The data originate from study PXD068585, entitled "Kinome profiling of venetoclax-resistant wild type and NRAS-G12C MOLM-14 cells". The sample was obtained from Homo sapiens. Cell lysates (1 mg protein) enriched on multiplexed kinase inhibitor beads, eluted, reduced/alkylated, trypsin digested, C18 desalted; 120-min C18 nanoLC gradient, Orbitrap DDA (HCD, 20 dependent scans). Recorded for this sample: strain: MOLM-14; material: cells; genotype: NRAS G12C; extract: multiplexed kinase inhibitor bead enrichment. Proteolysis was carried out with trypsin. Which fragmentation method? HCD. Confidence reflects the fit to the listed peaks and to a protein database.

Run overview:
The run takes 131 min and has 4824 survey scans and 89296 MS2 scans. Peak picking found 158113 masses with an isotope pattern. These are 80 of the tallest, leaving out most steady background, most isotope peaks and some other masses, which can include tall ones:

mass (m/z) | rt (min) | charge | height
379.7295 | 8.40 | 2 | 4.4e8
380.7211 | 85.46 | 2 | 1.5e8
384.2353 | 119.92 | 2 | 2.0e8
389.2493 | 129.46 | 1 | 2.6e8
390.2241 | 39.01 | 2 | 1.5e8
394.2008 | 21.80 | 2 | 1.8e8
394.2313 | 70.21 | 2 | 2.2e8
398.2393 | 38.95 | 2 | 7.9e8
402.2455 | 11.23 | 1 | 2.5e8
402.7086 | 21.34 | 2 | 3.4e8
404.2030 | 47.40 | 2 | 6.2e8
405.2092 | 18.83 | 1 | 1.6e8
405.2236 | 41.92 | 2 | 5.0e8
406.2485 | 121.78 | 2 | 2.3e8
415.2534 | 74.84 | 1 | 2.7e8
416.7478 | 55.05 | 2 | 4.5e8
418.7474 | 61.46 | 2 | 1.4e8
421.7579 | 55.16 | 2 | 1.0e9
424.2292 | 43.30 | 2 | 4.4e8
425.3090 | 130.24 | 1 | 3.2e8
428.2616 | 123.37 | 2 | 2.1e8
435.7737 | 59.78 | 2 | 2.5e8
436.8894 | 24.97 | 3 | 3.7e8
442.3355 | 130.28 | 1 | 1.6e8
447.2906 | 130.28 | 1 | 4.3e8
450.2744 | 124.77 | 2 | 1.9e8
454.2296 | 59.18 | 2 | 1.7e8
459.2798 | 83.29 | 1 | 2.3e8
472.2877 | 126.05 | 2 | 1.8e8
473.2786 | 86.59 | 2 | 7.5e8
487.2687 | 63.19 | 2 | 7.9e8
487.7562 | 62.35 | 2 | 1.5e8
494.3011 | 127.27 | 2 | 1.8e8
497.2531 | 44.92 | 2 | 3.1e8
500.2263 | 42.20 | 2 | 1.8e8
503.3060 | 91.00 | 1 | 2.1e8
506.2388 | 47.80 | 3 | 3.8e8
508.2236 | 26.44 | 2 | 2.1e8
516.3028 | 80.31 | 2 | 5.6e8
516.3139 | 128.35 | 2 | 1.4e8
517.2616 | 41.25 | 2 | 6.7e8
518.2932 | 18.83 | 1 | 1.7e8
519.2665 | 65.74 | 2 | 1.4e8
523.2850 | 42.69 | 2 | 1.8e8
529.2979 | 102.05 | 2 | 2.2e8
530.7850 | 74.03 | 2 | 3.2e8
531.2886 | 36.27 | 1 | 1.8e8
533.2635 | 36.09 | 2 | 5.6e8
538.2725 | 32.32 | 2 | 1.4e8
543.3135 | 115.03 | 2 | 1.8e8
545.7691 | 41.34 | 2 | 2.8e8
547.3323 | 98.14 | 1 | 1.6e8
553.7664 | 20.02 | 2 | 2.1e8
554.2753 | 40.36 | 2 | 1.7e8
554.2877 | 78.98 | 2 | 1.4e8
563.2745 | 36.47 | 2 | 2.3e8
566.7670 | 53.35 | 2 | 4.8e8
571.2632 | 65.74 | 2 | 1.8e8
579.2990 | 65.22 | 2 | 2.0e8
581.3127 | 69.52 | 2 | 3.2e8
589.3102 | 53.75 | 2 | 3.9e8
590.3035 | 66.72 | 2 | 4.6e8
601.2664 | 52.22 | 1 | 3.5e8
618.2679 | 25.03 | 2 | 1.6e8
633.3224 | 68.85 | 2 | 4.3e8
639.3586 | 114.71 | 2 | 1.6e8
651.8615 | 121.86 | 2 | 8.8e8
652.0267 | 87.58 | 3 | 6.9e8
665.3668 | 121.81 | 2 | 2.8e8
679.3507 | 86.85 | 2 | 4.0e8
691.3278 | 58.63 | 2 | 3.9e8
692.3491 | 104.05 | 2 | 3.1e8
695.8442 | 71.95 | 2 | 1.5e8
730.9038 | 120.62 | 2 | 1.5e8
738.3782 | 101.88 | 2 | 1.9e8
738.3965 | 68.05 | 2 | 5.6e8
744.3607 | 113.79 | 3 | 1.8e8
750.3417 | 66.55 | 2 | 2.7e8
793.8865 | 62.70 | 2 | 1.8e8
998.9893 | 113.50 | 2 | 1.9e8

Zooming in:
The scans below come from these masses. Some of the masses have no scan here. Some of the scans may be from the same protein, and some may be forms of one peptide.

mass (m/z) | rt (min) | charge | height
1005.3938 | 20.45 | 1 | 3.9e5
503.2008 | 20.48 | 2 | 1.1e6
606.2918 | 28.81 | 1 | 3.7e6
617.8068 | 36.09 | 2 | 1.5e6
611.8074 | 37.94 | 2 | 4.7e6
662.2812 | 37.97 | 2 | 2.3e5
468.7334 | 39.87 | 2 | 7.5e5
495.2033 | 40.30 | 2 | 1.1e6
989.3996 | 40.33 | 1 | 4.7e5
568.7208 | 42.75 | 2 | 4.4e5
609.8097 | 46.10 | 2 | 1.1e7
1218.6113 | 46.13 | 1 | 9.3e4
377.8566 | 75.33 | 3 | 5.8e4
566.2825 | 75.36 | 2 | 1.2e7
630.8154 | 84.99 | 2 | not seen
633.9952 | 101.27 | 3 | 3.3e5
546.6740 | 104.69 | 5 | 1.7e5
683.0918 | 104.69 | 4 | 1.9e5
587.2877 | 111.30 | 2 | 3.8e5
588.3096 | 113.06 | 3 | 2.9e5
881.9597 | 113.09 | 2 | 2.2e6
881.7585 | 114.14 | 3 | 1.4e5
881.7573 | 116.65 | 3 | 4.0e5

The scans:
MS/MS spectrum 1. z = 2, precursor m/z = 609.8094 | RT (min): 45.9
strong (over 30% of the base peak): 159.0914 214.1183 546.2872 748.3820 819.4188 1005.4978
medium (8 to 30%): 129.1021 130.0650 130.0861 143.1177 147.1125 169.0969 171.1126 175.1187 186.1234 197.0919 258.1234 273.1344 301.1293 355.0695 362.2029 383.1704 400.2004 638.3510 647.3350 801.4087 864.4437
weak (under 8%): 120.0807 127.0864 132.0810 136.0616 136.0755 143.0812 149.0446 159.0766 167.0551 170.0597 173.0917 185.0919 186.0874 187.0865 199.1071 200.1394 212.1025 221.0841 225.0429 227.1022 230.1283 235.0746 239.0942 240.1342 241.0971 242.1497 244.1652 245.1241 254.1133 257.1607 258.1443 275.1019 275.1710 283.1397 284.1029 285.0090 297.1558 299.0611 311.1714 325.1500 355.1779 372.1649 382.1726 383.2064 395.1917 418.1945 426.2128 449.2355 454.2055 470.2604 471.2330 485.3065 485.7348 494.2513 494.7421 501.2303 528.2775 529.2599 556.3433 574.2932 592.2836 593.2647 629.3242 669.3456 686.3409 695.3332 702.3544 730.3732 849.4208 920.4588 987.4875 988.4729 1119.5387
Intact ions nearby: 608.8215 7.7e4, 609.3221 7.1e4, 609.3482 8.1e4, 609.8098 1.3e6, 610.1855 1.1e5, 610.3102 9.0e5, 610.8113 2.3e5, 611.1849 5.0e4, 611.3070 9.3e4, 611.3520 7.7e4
Ions assigned:
mz,ion
147.1125,y1 +K
275.1710,y2 +Q
362.2029,y3 +S
449.2355,y4 +S
546.2872,y5 +P
647.3350,y6 +T
748.3820,y7 +T
819.4188,y8 +A
1005.4978,y9 +W
1119.5387,y10 +N
214.1183,b2 +VN
400.2004,b3 +W
471.2330,b4 +A
129.1021,y1-H2O
130.0861,y1-NH3
257.1607,y2-H2O
258.1443,y2-NH3
528.2775,y5-H2O
529.2599,y5-NH3
629.3242,y6-H2O
730.3732,y7-H2O
801.4087,y8-H2O
987.4875,y9-H2O
988.4729,y9-NH3
494.2513,y9-H2O 2+
494.7421,y9-NH3 2+
197.0919,b2-NH3
383.1704,b3-NH3
454.2055,b4-NH3
186.1234,a2
171.1126,int(TP-CO)
173.0917,int(AT)
185.0919,int(PS)
199.1071,int(TP)
230.1283,int(WA-CO)
258.1234,int(WA)
273.1344,int(NW-CO)
301.1293,int(NW)
372.1649,int(NWA)
159.0914,immonium W
Matches:
  VNWATTPSSQK - confident
From: Nucleolysin TIAR (TIAL1, Q01085) (or a close relative)
Probable co-eluting peptide: AASAAFQENVGR (2+), giving b2 143.0812, y1 175.1187, y5 574.2932, y6 702.3544, y7 849.4208, y8 920.4588

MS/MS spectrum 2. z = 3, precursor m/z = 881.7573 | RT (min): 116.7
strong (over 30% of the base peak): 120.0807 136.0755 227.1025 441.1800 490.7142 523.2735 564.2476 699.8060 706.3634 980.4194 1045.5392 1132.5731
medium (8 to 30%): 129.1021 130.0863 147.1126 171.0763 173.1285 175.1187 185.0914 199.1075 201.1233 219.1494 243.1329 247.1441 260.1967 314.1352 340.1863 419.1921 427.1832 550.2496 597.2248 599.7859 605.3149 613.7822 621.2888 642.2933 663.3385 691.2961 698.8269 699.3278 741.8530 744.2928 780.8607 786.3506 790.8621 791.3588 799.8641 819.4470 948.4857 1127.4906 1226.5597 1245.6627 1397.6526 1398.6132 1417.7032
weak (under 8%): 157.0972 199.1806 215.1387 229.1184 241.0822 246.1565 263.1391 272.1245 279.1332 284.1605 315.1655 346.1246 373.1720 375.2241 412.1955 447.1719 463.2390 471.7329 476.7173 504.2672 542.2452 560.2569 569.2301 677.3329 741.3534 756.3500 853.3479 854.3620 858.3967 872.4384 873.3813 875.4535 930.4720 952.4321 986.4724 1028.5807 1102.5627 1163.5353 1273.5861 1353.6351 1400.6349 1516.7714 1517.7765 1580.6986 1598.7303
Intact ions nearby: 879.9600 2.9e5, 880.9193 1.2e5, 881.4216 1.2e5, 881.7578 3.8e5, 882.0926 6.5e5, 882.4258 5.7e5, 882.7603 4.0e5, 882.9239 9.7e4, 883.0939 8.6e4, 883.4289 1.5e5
Ions assigned:
mz,ion
147.1126,y1 +K
260.1967,y2 +I
375.2241,y3 +D
504.2672,y4 +E
605.3149,y5 +T
706.3634,y6 +T
819.4470,y7 +I
948.4857,y8 +E
1045.5392,y9 +P
523.2735,y9 2+
1132.5731,y10 +S
1245.6627,y11 +L
1417.7032,y13 +GD
1516.7714,y14 +V
346.1246,b3 +(ac)-DTS
597.2248,b5 +NH
744.2928,b6 +F
441.1800,b7 2+ +H
980.4194,b8 +V
490.7142,b8 2+
1127.4906,b9 +F
564.2476,b9 2+
1226.5597,b10 +V
613.7822,b10 2+
642.2933,b11 2+ +G
1398.6132,b12 +D
699.8060,b12 2+
756.3500,b13 2+ +L
1598.7303,b14 +S
799.8641,b14 2+
129.1021,y1-H2O
130.0863,y1-NH3
930.4720,y8-H2O
241.0822,b2-H2O
691.2961,b12-NH3 2+
1580.6986,b14-H2O
790.8621,b14-H2O 2+
791.3588,b14-NH3 2+
569.2301,a5
952.4321,a8
157.0972,int(VG)
173.1285,int(LS-CO)
185.0914,int(SP)
199.1075,int(PE-CO)
201.1233,int(LS)
215.1387,int(IT)
219.1494,int(VF-CO)
227.1025,int(PE)
229.1184,int(DL)
243.1329,int(EI)
247.1441,int(VF)
272.1245,int(VGD)
314.1352,int(SPE)
340.1863,int(PEI)
373.1720,int(GDLS)
419.1921,int(FVGD)
447.1719,int(TTED)
120.0807,immonium F
1517.7765,y14 13C
Matches:
  (ac)-DTSNHFHVFVGDLSPEITTEDIK - leaning
From: Nucleolysin TIAR (TIAL1, Q01085), if the peptide is right

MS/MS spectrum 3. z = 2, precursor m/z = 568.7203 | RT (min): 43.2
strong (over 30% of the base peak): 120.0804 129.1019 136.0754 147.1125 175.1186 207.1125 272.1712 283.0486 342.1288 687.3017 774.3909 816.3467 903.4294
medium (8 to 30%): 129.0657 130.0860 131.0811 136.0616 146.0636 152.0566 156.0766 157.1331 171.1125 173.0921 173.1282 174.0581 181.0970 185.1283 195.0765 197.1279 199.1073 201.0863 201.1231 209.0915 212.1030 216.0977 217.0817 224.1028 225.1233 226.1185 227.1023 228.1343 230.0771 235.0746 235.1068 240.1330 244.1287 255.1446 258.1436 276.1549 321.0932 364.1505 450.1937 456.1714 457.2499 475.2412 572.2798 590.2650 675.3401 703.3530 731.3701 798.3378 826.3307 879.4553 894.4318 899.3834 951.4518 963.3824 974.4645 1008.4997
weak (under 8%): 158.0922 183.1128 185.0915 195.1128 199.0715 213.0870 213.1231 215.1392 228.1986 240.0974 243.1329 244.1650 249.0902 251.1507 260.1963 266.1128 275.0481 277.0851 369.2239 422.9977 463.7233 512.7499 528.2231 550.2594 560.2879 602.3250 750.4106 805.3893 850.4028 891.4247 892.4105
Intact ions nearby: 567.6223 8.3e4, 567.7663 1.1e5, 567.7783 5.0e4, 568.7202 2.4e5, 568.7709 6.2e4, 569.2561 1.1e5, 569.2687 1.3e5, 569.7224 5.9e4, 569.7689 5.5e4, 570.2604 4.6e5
Ions assigned:
mz,ion
175.1186,y1 +R
272.1712,y2 +P
457.2499,y4 +GQ
572.2798,y5 +D
687.3017,y6 +D
816.3467,y7 +E
963.3824,y8 +M(ox)
174.0581,b1 +(ac)-M
321.0932,b2 +M(ox)
158.0922,y1-NH3
255.1446,y2-NH3
798.3378,y7-H2O
899.3834,y8-CH4SO
146.0636,a1
Matches:
  (ac)-MM(ox)EDDGQPR - confident
From: Nucleolysin TIAR (TIAL1, Q01085)
Probable co-eluting peptide: YAEALDYHR (2+), giving b2 235.1068, b3 364.1505, y3 475.2412, y4 590.2650, y5 703.3530, y6 774.3909, y7 903.4294, y8 974.4645

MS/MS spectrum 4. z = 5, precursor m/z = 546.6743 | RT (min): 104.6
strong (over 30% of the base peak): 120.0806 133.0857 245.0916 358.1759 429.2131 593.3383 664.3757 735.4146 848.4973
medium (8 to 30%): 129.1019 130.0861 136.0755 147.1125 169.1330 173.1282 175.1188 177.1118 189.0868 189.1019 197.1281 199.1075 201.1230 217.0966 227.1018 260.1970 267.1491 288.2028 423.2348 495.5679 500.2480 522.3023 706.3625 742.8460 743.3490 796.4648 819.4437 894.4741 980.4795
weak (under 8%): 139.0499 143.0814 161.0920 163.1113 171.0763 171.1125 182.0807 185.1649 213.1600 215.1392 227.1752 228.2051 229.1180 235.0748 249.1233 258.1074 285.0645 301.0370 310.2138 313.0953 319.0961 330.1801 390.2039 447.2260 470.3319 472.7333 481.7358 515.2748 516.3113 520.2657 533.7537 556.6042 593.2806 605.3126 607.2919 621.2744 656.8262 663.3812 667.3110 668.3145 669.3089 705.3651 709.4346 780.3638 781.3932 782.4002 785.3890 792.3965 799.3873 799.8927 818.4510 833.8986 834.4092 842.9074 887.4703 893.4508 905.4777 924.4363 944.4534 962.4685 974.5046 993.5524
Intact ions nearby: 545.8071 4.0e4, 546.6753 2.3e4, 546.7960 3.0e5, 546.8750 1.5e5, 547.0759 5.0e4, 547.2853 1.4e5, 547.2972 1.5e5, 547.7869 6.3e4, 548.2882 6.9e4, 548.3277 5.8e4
Ions assigned:
mz,ion
147.1125,y1 +K
260.1970,y2 +I
605.3126,y5 +TED
706.3625,y6 +T
819.4437,y7 +I
533.7537,b9 2+
607.2919,b10 2+ +F
656.8262,b11 2+ +V
742.8460,b13 2+ +GD
495.5679,b13 3+
799.3873,b14 2+ +L
842.9074,b15 2+ +S
129.1019,y1-H2O
130.0861,y1-NH3
227.1018,b2-NH3
833.8986,b15-H2O 2+
120.0806,immonium F
743.3490,b13 2+ 13C
799.8927,b14 2+ 13C
Matches:
  KDTSNHFHVFVGDLSPEITTEDIK - fairly confident
From: Nucleolysin TIAR (TIAL1, Q01085)

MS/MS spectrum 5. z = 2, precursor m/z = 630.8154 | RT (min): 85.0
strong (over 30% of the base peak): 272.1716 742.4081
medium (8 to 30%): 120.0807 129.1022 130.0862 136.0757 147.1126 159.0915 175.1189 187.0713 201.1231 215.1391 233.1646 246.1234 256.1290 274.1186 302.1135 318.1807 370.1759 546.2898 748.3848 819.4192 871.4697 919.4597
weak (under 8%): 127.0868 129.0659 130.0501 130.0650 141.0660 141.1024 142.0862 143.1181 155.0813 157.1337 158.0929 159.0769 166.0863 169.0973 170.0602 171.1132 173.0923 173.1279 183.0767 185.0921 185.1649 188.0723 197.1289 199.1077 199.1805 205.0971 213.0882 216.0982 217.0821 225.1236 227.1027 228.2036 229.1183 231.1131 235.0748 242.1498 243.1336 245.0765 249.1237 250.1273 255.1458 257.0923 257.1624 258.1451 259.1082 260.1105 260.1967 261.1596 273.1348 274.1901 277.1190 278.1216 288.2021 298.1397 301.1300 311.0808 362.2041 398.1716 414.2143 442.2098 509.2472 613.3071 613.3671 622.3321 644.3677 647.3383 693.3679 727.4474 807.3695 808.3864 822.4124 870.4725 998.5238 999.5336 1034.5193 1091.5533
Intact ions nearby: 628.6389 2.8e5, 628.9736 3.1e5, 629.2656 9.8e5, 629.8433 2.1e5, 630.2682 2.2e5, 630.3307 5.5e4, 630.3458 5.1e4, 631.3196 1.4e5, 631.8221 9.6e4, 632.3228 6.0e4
Against scan 1, this peptide measures about 42.01 Da heavier. Recurring here: scan 1's y1, y3, y5, y6, y7 and y8. Shifted by that mass: that scan's b2 to 256.1290, b3 to 442.2098.
Ions assigned:
mz,ion
147.1126,y1 +K
362.2041,y3 +SQ
546.2898,y5 +PS
647.3383,y6 +T
748.3848,y7 +T
819.4192,y8 +A
142.0862,b1 +(ac)-V
256.1290,b2 +N
442.2098,b3 +W
129.1022,y1-H2O
130.0862,y1-NH3
257.1624,y2-H2O
258.1451,y2-NH3
414.2143,a3
159.0915,immonium W
Matches:
  (ac)-VNWATTPSSQK - fairly confident
From: Nucleolysin TIAR (TIAL1, Q01085) (or a close relative)

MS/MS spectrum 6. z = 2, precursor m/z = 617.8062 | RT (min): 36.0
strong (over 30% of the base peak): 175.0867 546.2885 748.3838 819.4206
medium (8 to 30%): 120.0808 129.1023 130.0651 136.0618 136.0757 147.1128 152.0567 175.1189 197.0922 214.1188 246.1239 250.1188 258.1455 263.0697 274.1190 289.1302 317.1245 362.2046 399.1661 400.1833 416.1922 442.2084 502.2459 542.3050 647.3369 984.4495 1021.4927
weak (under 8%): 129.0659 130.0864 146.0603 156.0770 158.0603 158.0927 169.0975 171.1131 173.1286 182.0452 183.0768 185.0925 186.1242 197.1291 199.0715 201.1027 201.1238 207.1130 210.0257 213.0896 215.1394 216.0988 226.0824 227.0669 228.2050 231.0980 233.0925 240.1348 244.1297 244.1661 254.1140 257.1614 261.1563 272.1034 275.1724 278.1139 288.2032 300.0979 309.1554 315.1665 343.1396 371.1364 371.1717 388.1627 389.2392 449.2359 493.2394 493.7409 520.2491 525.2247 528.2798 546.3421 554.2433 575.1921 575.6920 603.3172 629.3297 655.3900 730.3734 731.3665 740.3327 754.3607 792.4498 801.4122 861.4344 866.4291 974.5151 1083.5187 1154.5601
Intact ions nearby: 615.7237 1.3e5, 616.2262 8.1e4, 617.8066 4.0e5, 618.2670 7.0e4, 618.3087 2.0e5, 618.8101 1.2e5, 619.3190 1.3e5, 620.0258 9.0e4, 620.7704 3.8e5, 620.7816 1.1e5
Relative to scan 1, this peptide measures about 15.99 Da heavier. The peaks in common include scan 1's y1, y2, y3, y4, y5, y6, y7 and y8. Shifted by that mass: scan 1's b3 to 416.1922, y9 to 1021.4927.
Ions assigned:
mz,ion
147.1128,y1 +K
275.1724,y2 +Q
362.2046,y3 +S
449.2359,y4 +S
546.2885,y5 +P
647.3369,y6 +T
748.3838,y7 +T
819.4206,y8 +A
1021.4927,y9 +W(ox)
214.1188,b2 +VN
416.1922,b3 +W(ox)
129.1023,y1-H2O
130.0864,y1-NH3
257.1614,y2-H2O
258.1455,y2-NH3
528.2798,y5-H2O
629.3297,y6-H2O
315.1665,y6-H2O 2+
730.3734,y7-H2O
801.4122,y8-H2O
502.2459,y9-H2O 2+
197.0922,b2-NH3
399.1661,b3-NH3
186.1242,a2
185.0925,int(PS)
216.0988,int(SQ)
246.1239,int(W(ox)A-CO)
274.1190,int(W(ox)A)
289.1302,int(NW(ox)-CO)
317.1245,int(NW(ox))
388.1627,int(NW(ox)A)
400.1833,int(PSSQ)
Matches:
  VNW(ox)ATTPSSQK - fairly confident
From: Nucleolysin TIAR (TIAL1, Q01085) (or a close relative)

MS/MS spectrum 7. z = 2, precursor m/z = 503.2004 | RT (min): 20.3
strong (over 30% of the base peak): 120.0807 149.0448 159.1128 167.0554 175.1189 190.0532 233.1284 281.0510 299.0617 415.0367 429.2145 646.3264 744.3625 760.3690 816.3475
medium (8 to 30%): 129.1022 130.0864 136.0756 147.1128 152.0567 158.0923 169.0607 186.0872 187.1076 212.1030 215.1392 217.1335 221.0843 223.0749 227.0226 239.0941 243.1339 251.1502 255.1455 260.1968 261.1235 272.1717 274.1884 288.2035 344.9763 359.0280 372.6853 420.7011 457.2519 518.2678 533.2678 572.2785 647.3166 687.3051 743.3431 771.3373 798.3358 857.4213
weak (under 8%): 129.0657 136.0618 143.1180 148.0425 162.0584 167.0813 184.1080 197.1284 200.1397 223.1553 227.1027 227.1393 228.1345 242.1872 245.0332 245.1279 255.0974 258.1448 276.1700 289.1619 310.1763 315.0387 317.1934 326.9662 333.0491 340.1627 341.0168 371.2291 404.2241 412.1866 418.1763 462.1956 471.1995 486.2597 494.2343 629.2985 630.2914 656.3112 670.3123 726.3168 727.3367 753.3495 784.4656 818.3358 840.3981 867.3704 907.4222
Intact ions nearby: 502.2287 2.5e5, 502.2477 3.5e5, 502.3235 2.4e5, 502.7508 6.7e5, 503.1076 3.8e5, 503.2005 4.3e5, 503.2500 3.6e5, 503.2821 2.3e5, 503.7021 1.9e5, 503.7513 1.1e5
Compared with scan 3, the neutral mass is about 131.04 Da lighter. Recurring here: that scan's y1, y2, y4, y5, y6 and y7. Shifted by that mass: scan 3's b2 to 190.0532 (b1 here).
Ions assigned:
mz,ion
175.1189,y1 +R
272.1717,y2 +P
457.2519,y4 +GQ
572.2785,y5 +D
687.3051,y6 +D
816.3475,y7 +E
190.0532,b1 +(ac)-M(ox)
158.0923,y1-NH3
255.1455,y2-NH3
798.3358,y7-H2O
255.0974,b2-CH4SO
162.0584,a1
471.1995,parent-CH4SO 2+
Matches:
  (ac)-M(ox)EDDGQPR - confident
From: Nucleolysin TIAR (TIAL1, Q01085)

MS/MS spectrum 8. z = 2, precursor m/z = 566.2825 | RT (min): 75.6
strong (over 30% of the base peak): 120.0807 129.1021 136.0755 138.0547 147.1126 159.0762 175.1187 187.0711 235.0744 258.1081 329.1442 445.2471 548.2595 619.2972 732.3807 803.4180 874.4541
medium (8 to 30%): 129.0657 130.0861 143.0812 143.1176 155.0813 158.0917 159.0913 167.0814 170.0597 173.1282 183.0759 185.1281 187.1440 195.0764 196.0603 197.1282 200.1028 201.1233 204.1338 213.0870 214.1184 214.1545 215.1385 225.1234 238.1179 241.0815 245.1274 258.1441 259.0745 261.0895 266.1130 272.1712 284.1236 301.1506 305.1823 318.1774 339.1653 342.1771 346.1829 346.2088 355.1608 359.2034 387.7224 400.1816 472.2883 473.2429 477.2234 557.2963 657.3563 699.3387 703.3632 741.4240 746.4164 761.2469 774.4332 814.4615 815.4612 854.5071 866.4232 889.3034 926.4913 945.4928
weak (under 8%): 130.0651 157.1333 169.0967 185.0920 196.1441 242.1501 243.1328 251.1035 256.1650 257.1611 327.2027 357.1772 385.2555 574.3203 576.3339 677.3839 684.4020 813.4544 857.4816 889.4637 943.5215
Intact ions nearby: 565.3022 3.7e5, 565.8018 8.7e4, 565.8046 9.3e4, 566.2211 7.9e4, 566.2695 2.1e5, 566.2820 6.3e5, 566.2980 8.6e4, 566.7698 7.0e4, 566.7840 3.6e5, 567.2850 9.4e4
Ions assigned:
mz,ion
175.1187,y1 +R
346.1829,y3 +NG
477.2234,y4 +M
548.2595,y5 +A
619.2972,y6 +A
732.3807,y7 +L
803.4180,y8 +A
874.4541,y9 +A
945.4928,y10 +A
187.0711,b2 +DA
258.1081,b3 +A
329.1442,b4 +A
400.1816,b5 +A
158.0917,y1-NH3
159.0762,a2
301.1506,a4
214.1184,int(AAA)
256.1650,int(AAL)
327.2027,int(AAAL)
Matches:
  DAAAALAAMNGR - confident
From: Nucleolysin TIAR (TIAL1, Q01085)

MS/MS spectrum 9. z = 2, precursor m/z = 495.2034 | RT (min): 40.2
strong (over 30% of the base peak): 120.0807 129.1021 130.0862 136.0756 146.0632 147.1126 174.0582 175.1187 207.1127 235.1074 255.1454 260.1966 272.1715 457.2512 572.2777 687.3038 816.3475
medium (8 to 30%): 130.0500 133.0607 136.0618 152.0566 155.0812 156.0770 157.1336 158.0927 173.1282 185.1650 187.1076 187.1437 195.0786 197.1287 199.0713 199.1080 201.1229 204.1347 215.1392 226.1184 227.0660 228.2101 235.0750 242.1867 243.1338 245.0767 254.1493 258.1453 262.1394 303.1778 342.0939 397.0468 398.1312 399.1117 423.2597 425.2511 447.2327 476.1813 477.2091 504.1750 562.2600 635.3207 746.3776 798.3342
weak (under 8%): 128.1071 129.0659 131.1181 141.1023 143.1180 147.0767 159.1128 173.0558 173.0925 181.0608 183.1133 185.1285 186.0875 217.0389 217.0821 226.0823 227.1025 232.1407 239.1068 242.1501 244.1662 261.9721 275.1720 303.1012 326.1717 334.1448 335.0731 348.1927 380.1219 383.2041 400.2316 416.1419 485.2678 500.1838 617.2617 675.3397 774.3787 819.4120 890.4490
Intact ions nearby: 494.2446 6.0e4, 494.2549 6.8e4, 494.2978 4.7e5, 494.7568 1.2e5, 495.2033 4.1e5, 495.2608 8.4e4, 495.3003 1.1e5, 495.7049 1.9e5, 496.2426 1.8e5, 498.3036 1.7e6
Relative to scan 7, the neutral mass is about 15.99 Da lighter. The peaks in common include that scan's y1, y2, y4, y5, y6 and y7. Shifted by that mass: that scan's b1 to 174.0582.
Ions assigned:
mz,ion
175.1187,y1 +R
272.1715,y2 +P
400.2316,y3 +Q
457.2512,y4 +G
572.2777,y5 +D
687.3038,y6 +D
816.3475,y7 +E
174.0582,b1 +(ac)-M
303.1012,b2 +E
158.0927,y1-NH3
255.1454,y2-NH3
383.2041,y3-NH3
798.3342,y7-H2O
146.0632,a1
416.1419,int(DDGQ)
Matches:
  (ac)-MEDDGQPR - confident
From: Nucleolysin TIAR (TIAL1, Q01085)

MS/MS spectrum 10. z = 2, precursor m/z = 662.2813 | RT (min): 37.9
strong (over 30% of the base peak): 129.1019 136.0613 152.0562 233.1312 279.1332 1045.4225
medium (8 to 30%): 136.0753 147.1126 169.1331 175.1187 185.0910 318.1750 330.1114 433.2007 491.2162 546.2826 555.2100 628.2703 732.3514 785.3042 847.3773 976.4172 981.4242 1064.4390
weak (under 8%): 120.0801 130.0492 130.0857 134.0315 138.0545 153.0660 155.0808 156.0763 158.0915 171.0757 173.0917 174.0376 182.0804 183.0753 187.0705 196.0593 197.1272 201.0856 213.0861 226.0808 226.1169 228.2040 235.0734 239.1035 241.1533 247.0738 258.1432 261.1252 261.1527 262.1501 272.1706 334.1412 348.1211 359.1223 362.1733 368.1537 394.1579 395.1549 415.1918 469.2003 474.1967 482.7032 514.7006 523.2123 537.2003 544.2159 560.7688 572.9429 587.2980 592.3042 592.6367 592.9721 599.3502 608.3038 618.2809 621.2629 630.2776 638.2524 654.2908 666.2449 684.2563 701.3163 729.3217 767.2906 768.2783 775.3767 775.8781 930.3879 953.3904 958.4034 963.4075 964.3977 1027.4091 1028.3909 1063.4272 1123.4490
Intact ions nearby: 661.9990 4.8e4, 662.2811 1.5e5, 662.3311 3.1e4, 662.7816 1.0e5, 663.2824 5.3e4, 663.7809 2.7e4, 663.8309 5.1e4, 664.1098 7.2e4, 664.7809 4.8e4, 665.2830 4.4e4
Ions assigned:
mz,ion
182.0804,y1 +Y
279.1332,y2 +P
394.1579,y3 +D
1063.4272,y9
261.1252,b2 +M(ox)I
362.1733,b3 +T
491.2162,b4 +E
628.2703,b5 +H
729.3217,b6 +T
930.3879,b8 +SN
1045.4225,b9 +D
523.2123,b9 2+
197.1272,b2-CH4SO
981.4242,b9-CH4SO
1027.4091,b9-H2O
1028.3909,b9-NH3
514.7006,b9-NH3 2+
233.1312,a2
630.2776,parent-CH4SO 2+
368.1537,int(TEH)
469.2003,int(TEHT)
136.0753,immonium Y
Matches:
  M(ox)ITEHTSNDPY - confident
From: Nucleolysin TIAR (TIAL1, Q01085)

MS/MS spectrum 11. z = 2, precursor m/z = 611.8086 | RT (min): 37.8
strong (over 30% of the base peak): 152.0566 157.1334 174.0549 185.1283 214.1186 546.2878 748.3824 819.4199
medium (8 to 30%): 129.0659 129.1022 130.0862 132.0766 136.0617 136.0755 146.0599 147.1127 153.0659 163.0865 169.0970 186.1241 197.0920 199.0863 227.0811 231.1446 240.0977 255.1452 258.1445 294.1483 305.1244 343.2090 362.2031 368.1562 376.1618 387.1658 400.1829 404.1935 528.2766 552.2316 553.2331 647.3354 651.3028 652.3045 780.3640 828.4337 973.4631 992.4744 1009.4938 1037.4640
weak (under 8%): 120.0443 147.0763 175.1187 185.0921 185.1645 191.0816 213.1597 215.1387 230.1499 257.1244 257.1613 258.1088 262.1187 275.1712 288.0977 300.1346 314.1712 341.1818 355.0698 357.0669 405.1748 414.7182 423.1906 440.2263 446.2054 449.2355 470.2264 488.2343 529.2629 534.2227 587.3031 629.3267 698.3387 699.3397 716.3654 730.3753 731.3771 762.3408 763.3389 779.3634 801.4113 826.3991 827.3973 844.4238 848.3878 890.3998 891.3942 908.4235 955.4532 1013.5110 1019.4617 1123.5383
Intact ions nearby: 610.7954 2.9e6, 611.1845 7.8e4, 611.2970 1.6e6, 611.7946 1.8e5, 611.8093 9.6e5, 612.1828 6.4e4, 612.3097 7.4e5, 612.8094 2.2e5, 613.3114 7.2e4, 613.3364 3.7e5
Against scan 1, the neutral mass is about 4.00 Da heavier. Shared peaks include that scan's y1, y2, y3, y4, y5, y6, y7 and y8. Shifted by that mass: that scan's b3 to 404.1935, y9 to 1009.4938, y10 to 1123.5383.
Ions assigned:
mz,ion
147.1127,y1 +K
275.1712,y2 +Q
362.2031,y3 +S
449.2355,y4 +S
546.2878,y5 +P
647.3354,y6 +T
748.3824,y7 +T
819.4199,y8 +A
1009.4938,y9 +W(kyn)
1123.5383,y10 +N
214.1186,b2 +VN
404.1935,b3 +W(kyn)
129.1022,y1-H2O
130.0862,y1-NH3
257.1613,y2-H2O
258.1445,y2-NH3
528.2766,y5-H2O
529.2629,y5-NH3
629.3267,y6-H2O
730.3753,y7-H2O
801.4113,y8-H2O
992.4744,y9-NH3
197.0920,b2-NH3
387.1658,b3-NH3
186.1241,a2
376.1618,int(NW(kyn)A)
400.1829,int(PSSQ)
Matches:
  VNW(kyn)ATTPSSQK - fairly confident
From: Nucleolysin TIAR (TIAL1, Q01085) (or a close relative)

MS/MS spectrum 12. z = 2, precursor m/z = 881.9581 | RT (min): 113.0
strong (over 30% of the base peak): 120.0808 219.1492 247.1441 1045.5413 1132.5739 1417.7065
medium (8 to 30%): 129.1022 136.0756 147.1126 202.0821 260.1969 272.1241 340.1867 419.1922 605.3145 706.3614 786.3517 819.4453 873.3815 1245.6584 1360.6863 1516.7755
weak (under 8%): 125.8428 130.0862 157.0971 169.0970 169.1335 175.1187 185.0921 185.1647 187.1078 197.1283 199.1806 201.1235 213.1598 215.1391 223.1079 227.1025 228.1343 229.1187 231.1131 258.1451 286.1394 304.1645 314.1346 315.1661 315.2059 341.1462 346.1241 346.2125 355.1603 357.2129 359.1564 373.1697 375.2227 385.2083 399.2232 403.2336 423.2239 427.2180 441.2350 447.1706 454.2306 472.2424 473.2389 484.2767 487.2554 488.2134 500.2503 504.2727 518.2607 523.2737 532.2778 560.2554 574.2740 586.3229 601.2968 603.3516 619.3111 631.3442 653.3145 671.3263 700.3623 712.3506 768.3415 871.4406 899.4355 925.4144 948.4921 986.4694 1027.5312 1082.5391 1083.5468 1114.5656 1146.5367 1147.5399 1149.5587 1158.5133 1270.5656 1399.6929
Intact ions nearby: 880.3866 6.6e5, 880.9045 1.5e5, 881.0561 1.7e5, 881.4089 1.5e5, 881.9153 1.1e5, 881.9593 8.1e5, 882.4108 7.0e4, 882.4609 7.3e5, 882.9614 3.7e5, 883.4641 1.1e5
Compared with scan 4, the neutral mass is about 966.43 Da lighter. The peaks in common include that scan's y1, y2, y5, y6 and y7.
Ions assigned:
mz,ion
147.1126,y1 +K
260.1969,y2 +I
375.2227,y3 +D
605.3145,y5 +TE
706.3614,y6 +T
819.4453,y7 +I
948.4921,y8 +E
1045.5413,y9 +P
523.2737,y9 2+
1132.5739,y10 +S
1245.6584,y11 +L
1360.6863,y12 +D
1417.7065,y13 +G
1516.7755,y14 +V
247.1441,b2 +VF
346.2125,b3 +V
403.2336,b4 +G
518.2607,b5 +D
631.3442,b6 +L
129.1022,y1-H2O
130.0862,y1-NH3
357.2129,y3-H2O
1027.5312,y9-H2O
1114.5656,y10-H2O
1399.6929,y13-H2O
500.2503,b5-H2O
700.3623,b7-H2O
219.1492,a2
603.3516,a6
157.0971,int(VG)
185.0921,int(SP)
197.1283,int(IT-H2O)
201.1235,int(LS)
215.1391,int(IT)
227.1025,int(PE)
229.1187,int(DL)
272.1241,int(VGD)
286.1394,int(GDL)
304.1645,int(FVG)
314.1346,int(SPE)
340.1867,int(PEI)
346.1241,int(TED)
373.1697,int(GDLS)
385.2083,int(VGDL)
419.1922,int(FVGD)
427.2180,int(LSPE)
441.2350,int(PEIT)
447.1706,int(TTED)
671.3263,int(PEITTE)
120.0808,immonium F
Matches:
  VFVGDLSPEITTEDIK - confident
From: Nucleolysin TIAR (TIAL1, Q01085) (or a close relative)

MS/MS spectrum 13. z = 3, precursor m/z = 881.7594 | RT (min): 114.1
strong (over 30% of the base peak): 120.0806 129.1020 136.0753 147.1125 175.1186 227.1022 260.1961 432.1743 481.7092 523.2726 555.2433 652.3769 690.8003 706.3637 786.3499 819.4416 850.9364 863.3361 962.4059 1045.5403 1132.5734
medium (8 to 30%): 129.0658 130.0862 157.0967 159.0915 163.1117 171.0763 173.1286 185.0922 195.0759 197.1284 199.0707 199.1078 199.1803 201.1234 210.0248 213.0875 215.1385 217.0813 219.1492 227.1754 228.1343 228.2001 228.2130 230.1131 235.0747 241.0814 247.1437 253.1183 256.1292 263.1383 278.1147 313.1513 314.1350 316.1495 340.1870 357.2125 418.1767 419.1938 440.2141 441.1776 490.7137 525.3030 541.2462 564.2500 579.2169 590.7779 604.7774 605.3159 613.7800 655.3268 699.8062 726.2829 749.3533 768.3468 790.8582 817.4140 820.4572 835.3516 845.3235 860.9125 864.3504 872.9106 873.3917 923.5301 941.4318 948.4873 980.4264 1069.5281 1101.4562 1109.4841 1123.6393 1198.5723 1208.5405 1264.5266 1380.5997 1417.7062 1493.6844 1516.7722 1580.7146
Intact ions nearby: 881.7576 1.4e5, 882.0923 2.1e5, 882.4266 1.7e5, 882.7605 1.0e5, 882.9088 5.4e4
Ions assigned: no ion series assigned
Matches: none found

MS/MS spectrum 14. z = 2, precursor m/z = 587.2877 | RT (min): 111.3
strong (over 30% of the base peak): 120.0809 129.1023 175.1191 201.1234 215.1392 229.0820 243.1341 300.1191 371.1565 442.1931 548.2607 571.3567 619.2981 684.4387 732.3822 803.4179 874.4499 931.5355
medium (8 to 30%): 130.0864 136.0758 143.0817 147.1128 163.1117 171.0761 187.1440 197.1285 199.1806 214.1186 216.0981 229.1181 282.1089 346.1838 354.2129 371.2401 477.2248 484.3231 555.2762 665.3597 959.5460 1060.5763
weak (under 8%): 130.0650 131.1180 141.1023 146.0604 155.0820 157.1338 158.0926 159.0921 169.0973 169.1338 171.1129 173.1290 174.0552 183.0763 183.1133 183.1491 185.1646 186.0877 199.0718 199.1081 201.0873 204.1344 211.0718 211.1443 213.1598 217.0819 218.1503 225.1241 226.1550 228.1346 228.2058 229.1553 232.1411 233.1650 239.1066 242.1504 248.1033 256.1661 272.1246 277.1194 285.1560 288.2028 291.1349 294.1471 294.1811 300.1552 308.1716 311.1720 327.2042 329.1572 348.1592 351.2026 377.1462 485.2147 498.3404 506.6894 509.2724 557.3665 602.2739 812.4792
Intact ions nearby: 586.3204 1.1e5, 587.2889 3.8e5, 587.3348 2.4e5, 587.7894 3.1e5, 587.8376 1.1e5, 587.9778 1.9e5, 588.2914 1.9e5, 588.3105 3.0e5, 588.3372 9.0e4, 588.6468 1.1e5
Against scan 8, this peptide measures about 42.01 Da heavier. Recurring here: that scan's y1, y3, y4, y5, y6, y7, y8 and y9. Moved by the same mass: scan 8's b2 to 229.0820, b3 to 300.1191, b4 to 371.1565, b5 to 442.1931.
Ions assigned:
mz,ion
175.1191,y1 +R
232.1411,y2 +G
346.1838,y3 +N
477.2248,y4 +M
548.2607,y5 +A
619.2981,y6 +A
732.3822,y7 +L
803.4179,y8 +A
874.4499,y9 +A
229.0820,b2 +(ac)-DA
300.1191,b3 +A
371.1565,b4 +A
442.1931,b5 +A
555.2762,b6 +L
158.0926,y1-NH3
329.1572,y3-NH3
602.2739,y6-NH3
211.0718,b2-H2O
282.1089,b3-H2O
201.0873,a2
272.1246,a3
143.0817,int(AA)
214.1186,int(AAA)
256.1661,int(AAL)
285.1560,int(AAAA)
327.2042,int(AAAL)
Matches:
  (ac)-DAAAALAAMNGR - fairly confident
From: Nucleolysin TIAR (TIAL1, Q01085)

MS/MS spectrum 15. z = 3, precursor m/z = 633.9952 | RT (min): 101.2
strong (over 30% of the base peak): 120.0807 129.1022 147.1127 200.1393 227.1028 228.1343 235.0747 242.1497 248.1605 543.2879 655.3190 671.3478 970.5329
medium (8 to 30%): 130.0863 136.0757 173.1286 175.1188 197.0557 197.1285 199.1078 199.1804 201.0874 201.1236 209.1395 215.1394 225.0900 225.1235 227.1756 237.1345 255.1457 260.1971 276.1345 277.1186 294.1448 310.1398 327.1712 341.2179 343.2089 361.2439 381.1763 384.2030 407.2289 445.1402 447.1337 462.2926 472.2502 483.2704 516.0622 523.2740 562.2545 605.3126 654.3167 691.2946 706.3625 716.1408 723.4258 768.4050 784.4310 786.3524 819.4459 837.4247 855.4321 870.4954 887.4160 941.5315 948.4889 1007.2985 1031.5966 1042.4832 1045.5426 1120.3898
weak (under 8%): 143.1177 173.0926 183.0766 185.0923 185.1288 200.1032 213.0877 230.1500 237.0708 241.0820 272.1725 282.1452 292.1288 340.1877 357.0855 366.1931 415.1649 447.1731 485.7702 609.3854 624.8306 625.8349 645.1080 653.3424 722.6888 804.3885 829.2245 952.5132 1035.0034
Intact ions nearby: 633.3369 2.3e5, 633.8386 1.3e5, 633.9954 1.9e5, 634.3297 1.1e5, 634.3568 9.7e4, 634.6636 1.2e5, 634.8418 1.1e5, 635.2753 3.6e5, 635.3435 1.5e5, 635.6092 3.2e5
Relative to scan 12, this peptide measures about 137.06 Da heavier. Shared peaks include scan 12's y1, y2, y5, y6, y7, y8, y9 and y9 2+. Shifted by that mass: scan 12's b2 to 384.2030 (b3 here), b3 to 483.2704 (b4 here), b5 to 655.3190 (b6 here), b6 to 768.4050 (b7 here).
Ions assigned:
mz,ion
147.1127,y1 +K
260.1971,y2 +I
605.3126,y5 +TED
706.3625,y6 +T
819.4459,y7 +I
948.4889,y8 +E
1045.5426,y9 +P
523.2740,y9 2+
237.1345,b2 +HV
384.2030,b3 +F
483.2704,b4 +V
655.3190,b6 +GD
768.4050,b7 +L
855.4321,b8 +S
129.1022,y1-H2O
130.0863,y1-NH3
366.1931,b3-H2O
837.4247,b8-H2O
209.1395,a2
340.1877,int(PEI)
447.1731,int(TTED)
120.0807,immonium F
Matches:
  HVFVGDLSPEITTEDIK - confident
From: Nucleolysin TIAR (TIAL1, Q01085) (or a close relative)

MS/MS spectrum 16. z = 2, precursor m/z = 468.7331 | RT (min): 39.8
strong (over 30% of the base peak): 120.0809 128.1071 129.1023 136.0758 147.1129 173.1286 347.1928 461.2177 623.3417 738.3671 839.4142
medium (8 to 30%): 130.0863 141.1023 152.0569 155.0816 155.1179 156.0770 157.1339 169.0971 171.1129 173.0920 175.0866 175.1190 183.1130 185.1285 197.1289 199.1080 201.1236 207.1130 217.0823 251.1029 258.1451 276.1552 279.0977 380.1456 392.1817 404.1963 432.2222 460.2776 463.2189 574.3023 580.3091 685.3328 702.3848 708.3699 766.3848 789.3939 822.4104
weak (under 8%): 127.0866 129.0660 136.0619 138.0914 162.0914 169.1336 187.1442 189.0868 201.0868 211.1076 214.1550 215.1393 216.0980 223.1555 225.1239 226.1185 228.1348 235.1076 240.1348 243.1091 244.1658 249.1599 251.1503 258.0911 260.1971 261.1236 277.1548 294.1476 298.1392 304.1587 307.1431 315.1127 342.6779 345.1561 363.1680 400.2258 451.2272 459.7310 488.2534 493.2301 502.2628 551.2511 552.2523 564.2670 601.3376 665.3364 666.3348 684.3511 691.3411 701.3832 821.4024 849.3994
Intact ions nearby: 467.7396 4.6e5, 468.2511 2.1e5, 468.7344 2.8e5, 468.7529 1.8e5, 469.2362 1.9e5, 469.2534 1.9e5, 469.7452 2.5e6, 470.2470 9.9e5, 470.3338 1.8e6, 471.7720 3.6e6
Ions assigned:
mz,ion
147.1129,y1 +K
307.1431,y2 +C(cam)
404.1963,y3 +P
461.2177,y4 +G
574.3023,y5 +I
789.3939,y7 +SQ
235.1076,b2 +FS
363.1680,b3 +Q
129.1023,y1-H2O
130.0863,y1-NH3
685.3328,y6-NH3
345.1561,b3-H2O
207.1130,a2
459.7310,parent-H2O 2+
315.1127,int(GPC(cam))
120.0809,immonium F
Matches:
  FSQIGPC(cam)K - confident
From: Nucleolysin TIAR (TIAL1, Q01085) (or a close relative)

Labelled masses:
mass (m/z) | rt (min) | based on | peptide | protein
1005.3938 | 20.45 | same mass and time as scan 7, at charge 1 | (ac)-M(ox)EDDGQPR | TIAL1
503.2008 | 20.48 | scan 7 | (ac)-M(ox)EDDGQPR | TIAL1
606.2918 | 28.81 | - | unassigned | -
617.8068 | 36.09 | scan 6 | VNW(ox)ATTPSSQK | TIAL1 (or a close relative)
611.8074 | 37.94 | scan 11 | VNW(kyn)ATTPSSQK | TIAL1 (or a close relative)
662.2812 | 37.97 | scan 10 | M(ox)ITEHTSNDPY | TIAL1
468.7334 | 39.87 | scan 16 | FSQIGPC(cam)K | TIAL1 (or a close relative)
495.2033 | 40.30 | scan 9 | (ac)-MEDDGQPR | TIAL1
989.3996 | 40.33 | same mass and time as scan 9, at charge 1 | (ac)-MEDDGQPR | TIAL1
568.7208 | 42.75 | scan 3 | (ac)-MM(ox)EDDGQPR | TIAL1
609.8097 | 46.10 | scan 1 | VNWATTPSSQK | TIAL1 (or a close relative)
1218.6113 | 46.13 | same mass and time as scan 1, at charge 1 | VNWATTPSSQK | TIAL1 (or a close relative)
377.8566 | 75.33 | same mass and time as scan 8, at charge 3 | DAAAALAAMNGR | TIAL1
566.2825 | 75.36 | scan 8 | DAAAALAAMNGR | TIAL1
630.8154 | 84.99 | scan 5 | (ac)-VNWATTPSSQK | TIAL1 (or a close relative)
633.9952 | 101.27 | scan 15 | HVFVGDLSPEITTEDIK | TIAL1 (or a close relative)
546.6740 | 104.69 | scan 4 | KDTSNHFHVFVGDLSPEITTEDIK | TIAL1
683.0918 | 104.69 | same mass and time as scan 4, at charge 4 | KDTSNHFHVFVGDLSPEITTEDIK | TIAL1
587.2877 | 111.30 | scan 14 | (ac)-DAAAALAAMNGR | TIAL1
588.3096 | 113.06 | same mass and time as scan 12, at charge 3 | VFVGDLSPEITTEDIK | TIAL1 (or a close relative)
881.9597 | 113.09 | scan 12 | VFVGDLSPEITTEDIK | TIAL1 (or a close relative)
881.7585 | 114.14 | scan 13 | unassigned | -
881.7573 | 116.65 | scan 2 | (ac)-DTSNHFHVFVGDLSPEITTEDIK (uncertain) | TIAL1, if the peptide is right

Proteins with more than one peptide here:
- Scans 1, 3, 4, 5, 6, 7, 8, 9, 10, 11, 12, 14, 15 and 16: 9 peptides of Nucleolysin TIAR (TIAL1, Q01085). These scans cover residues 1-9, 29-36, 40-50, 60-71 and 80-114 of its 375 residues. 4 of the peptides could also come from a close relative. Scan 2 may belong here too.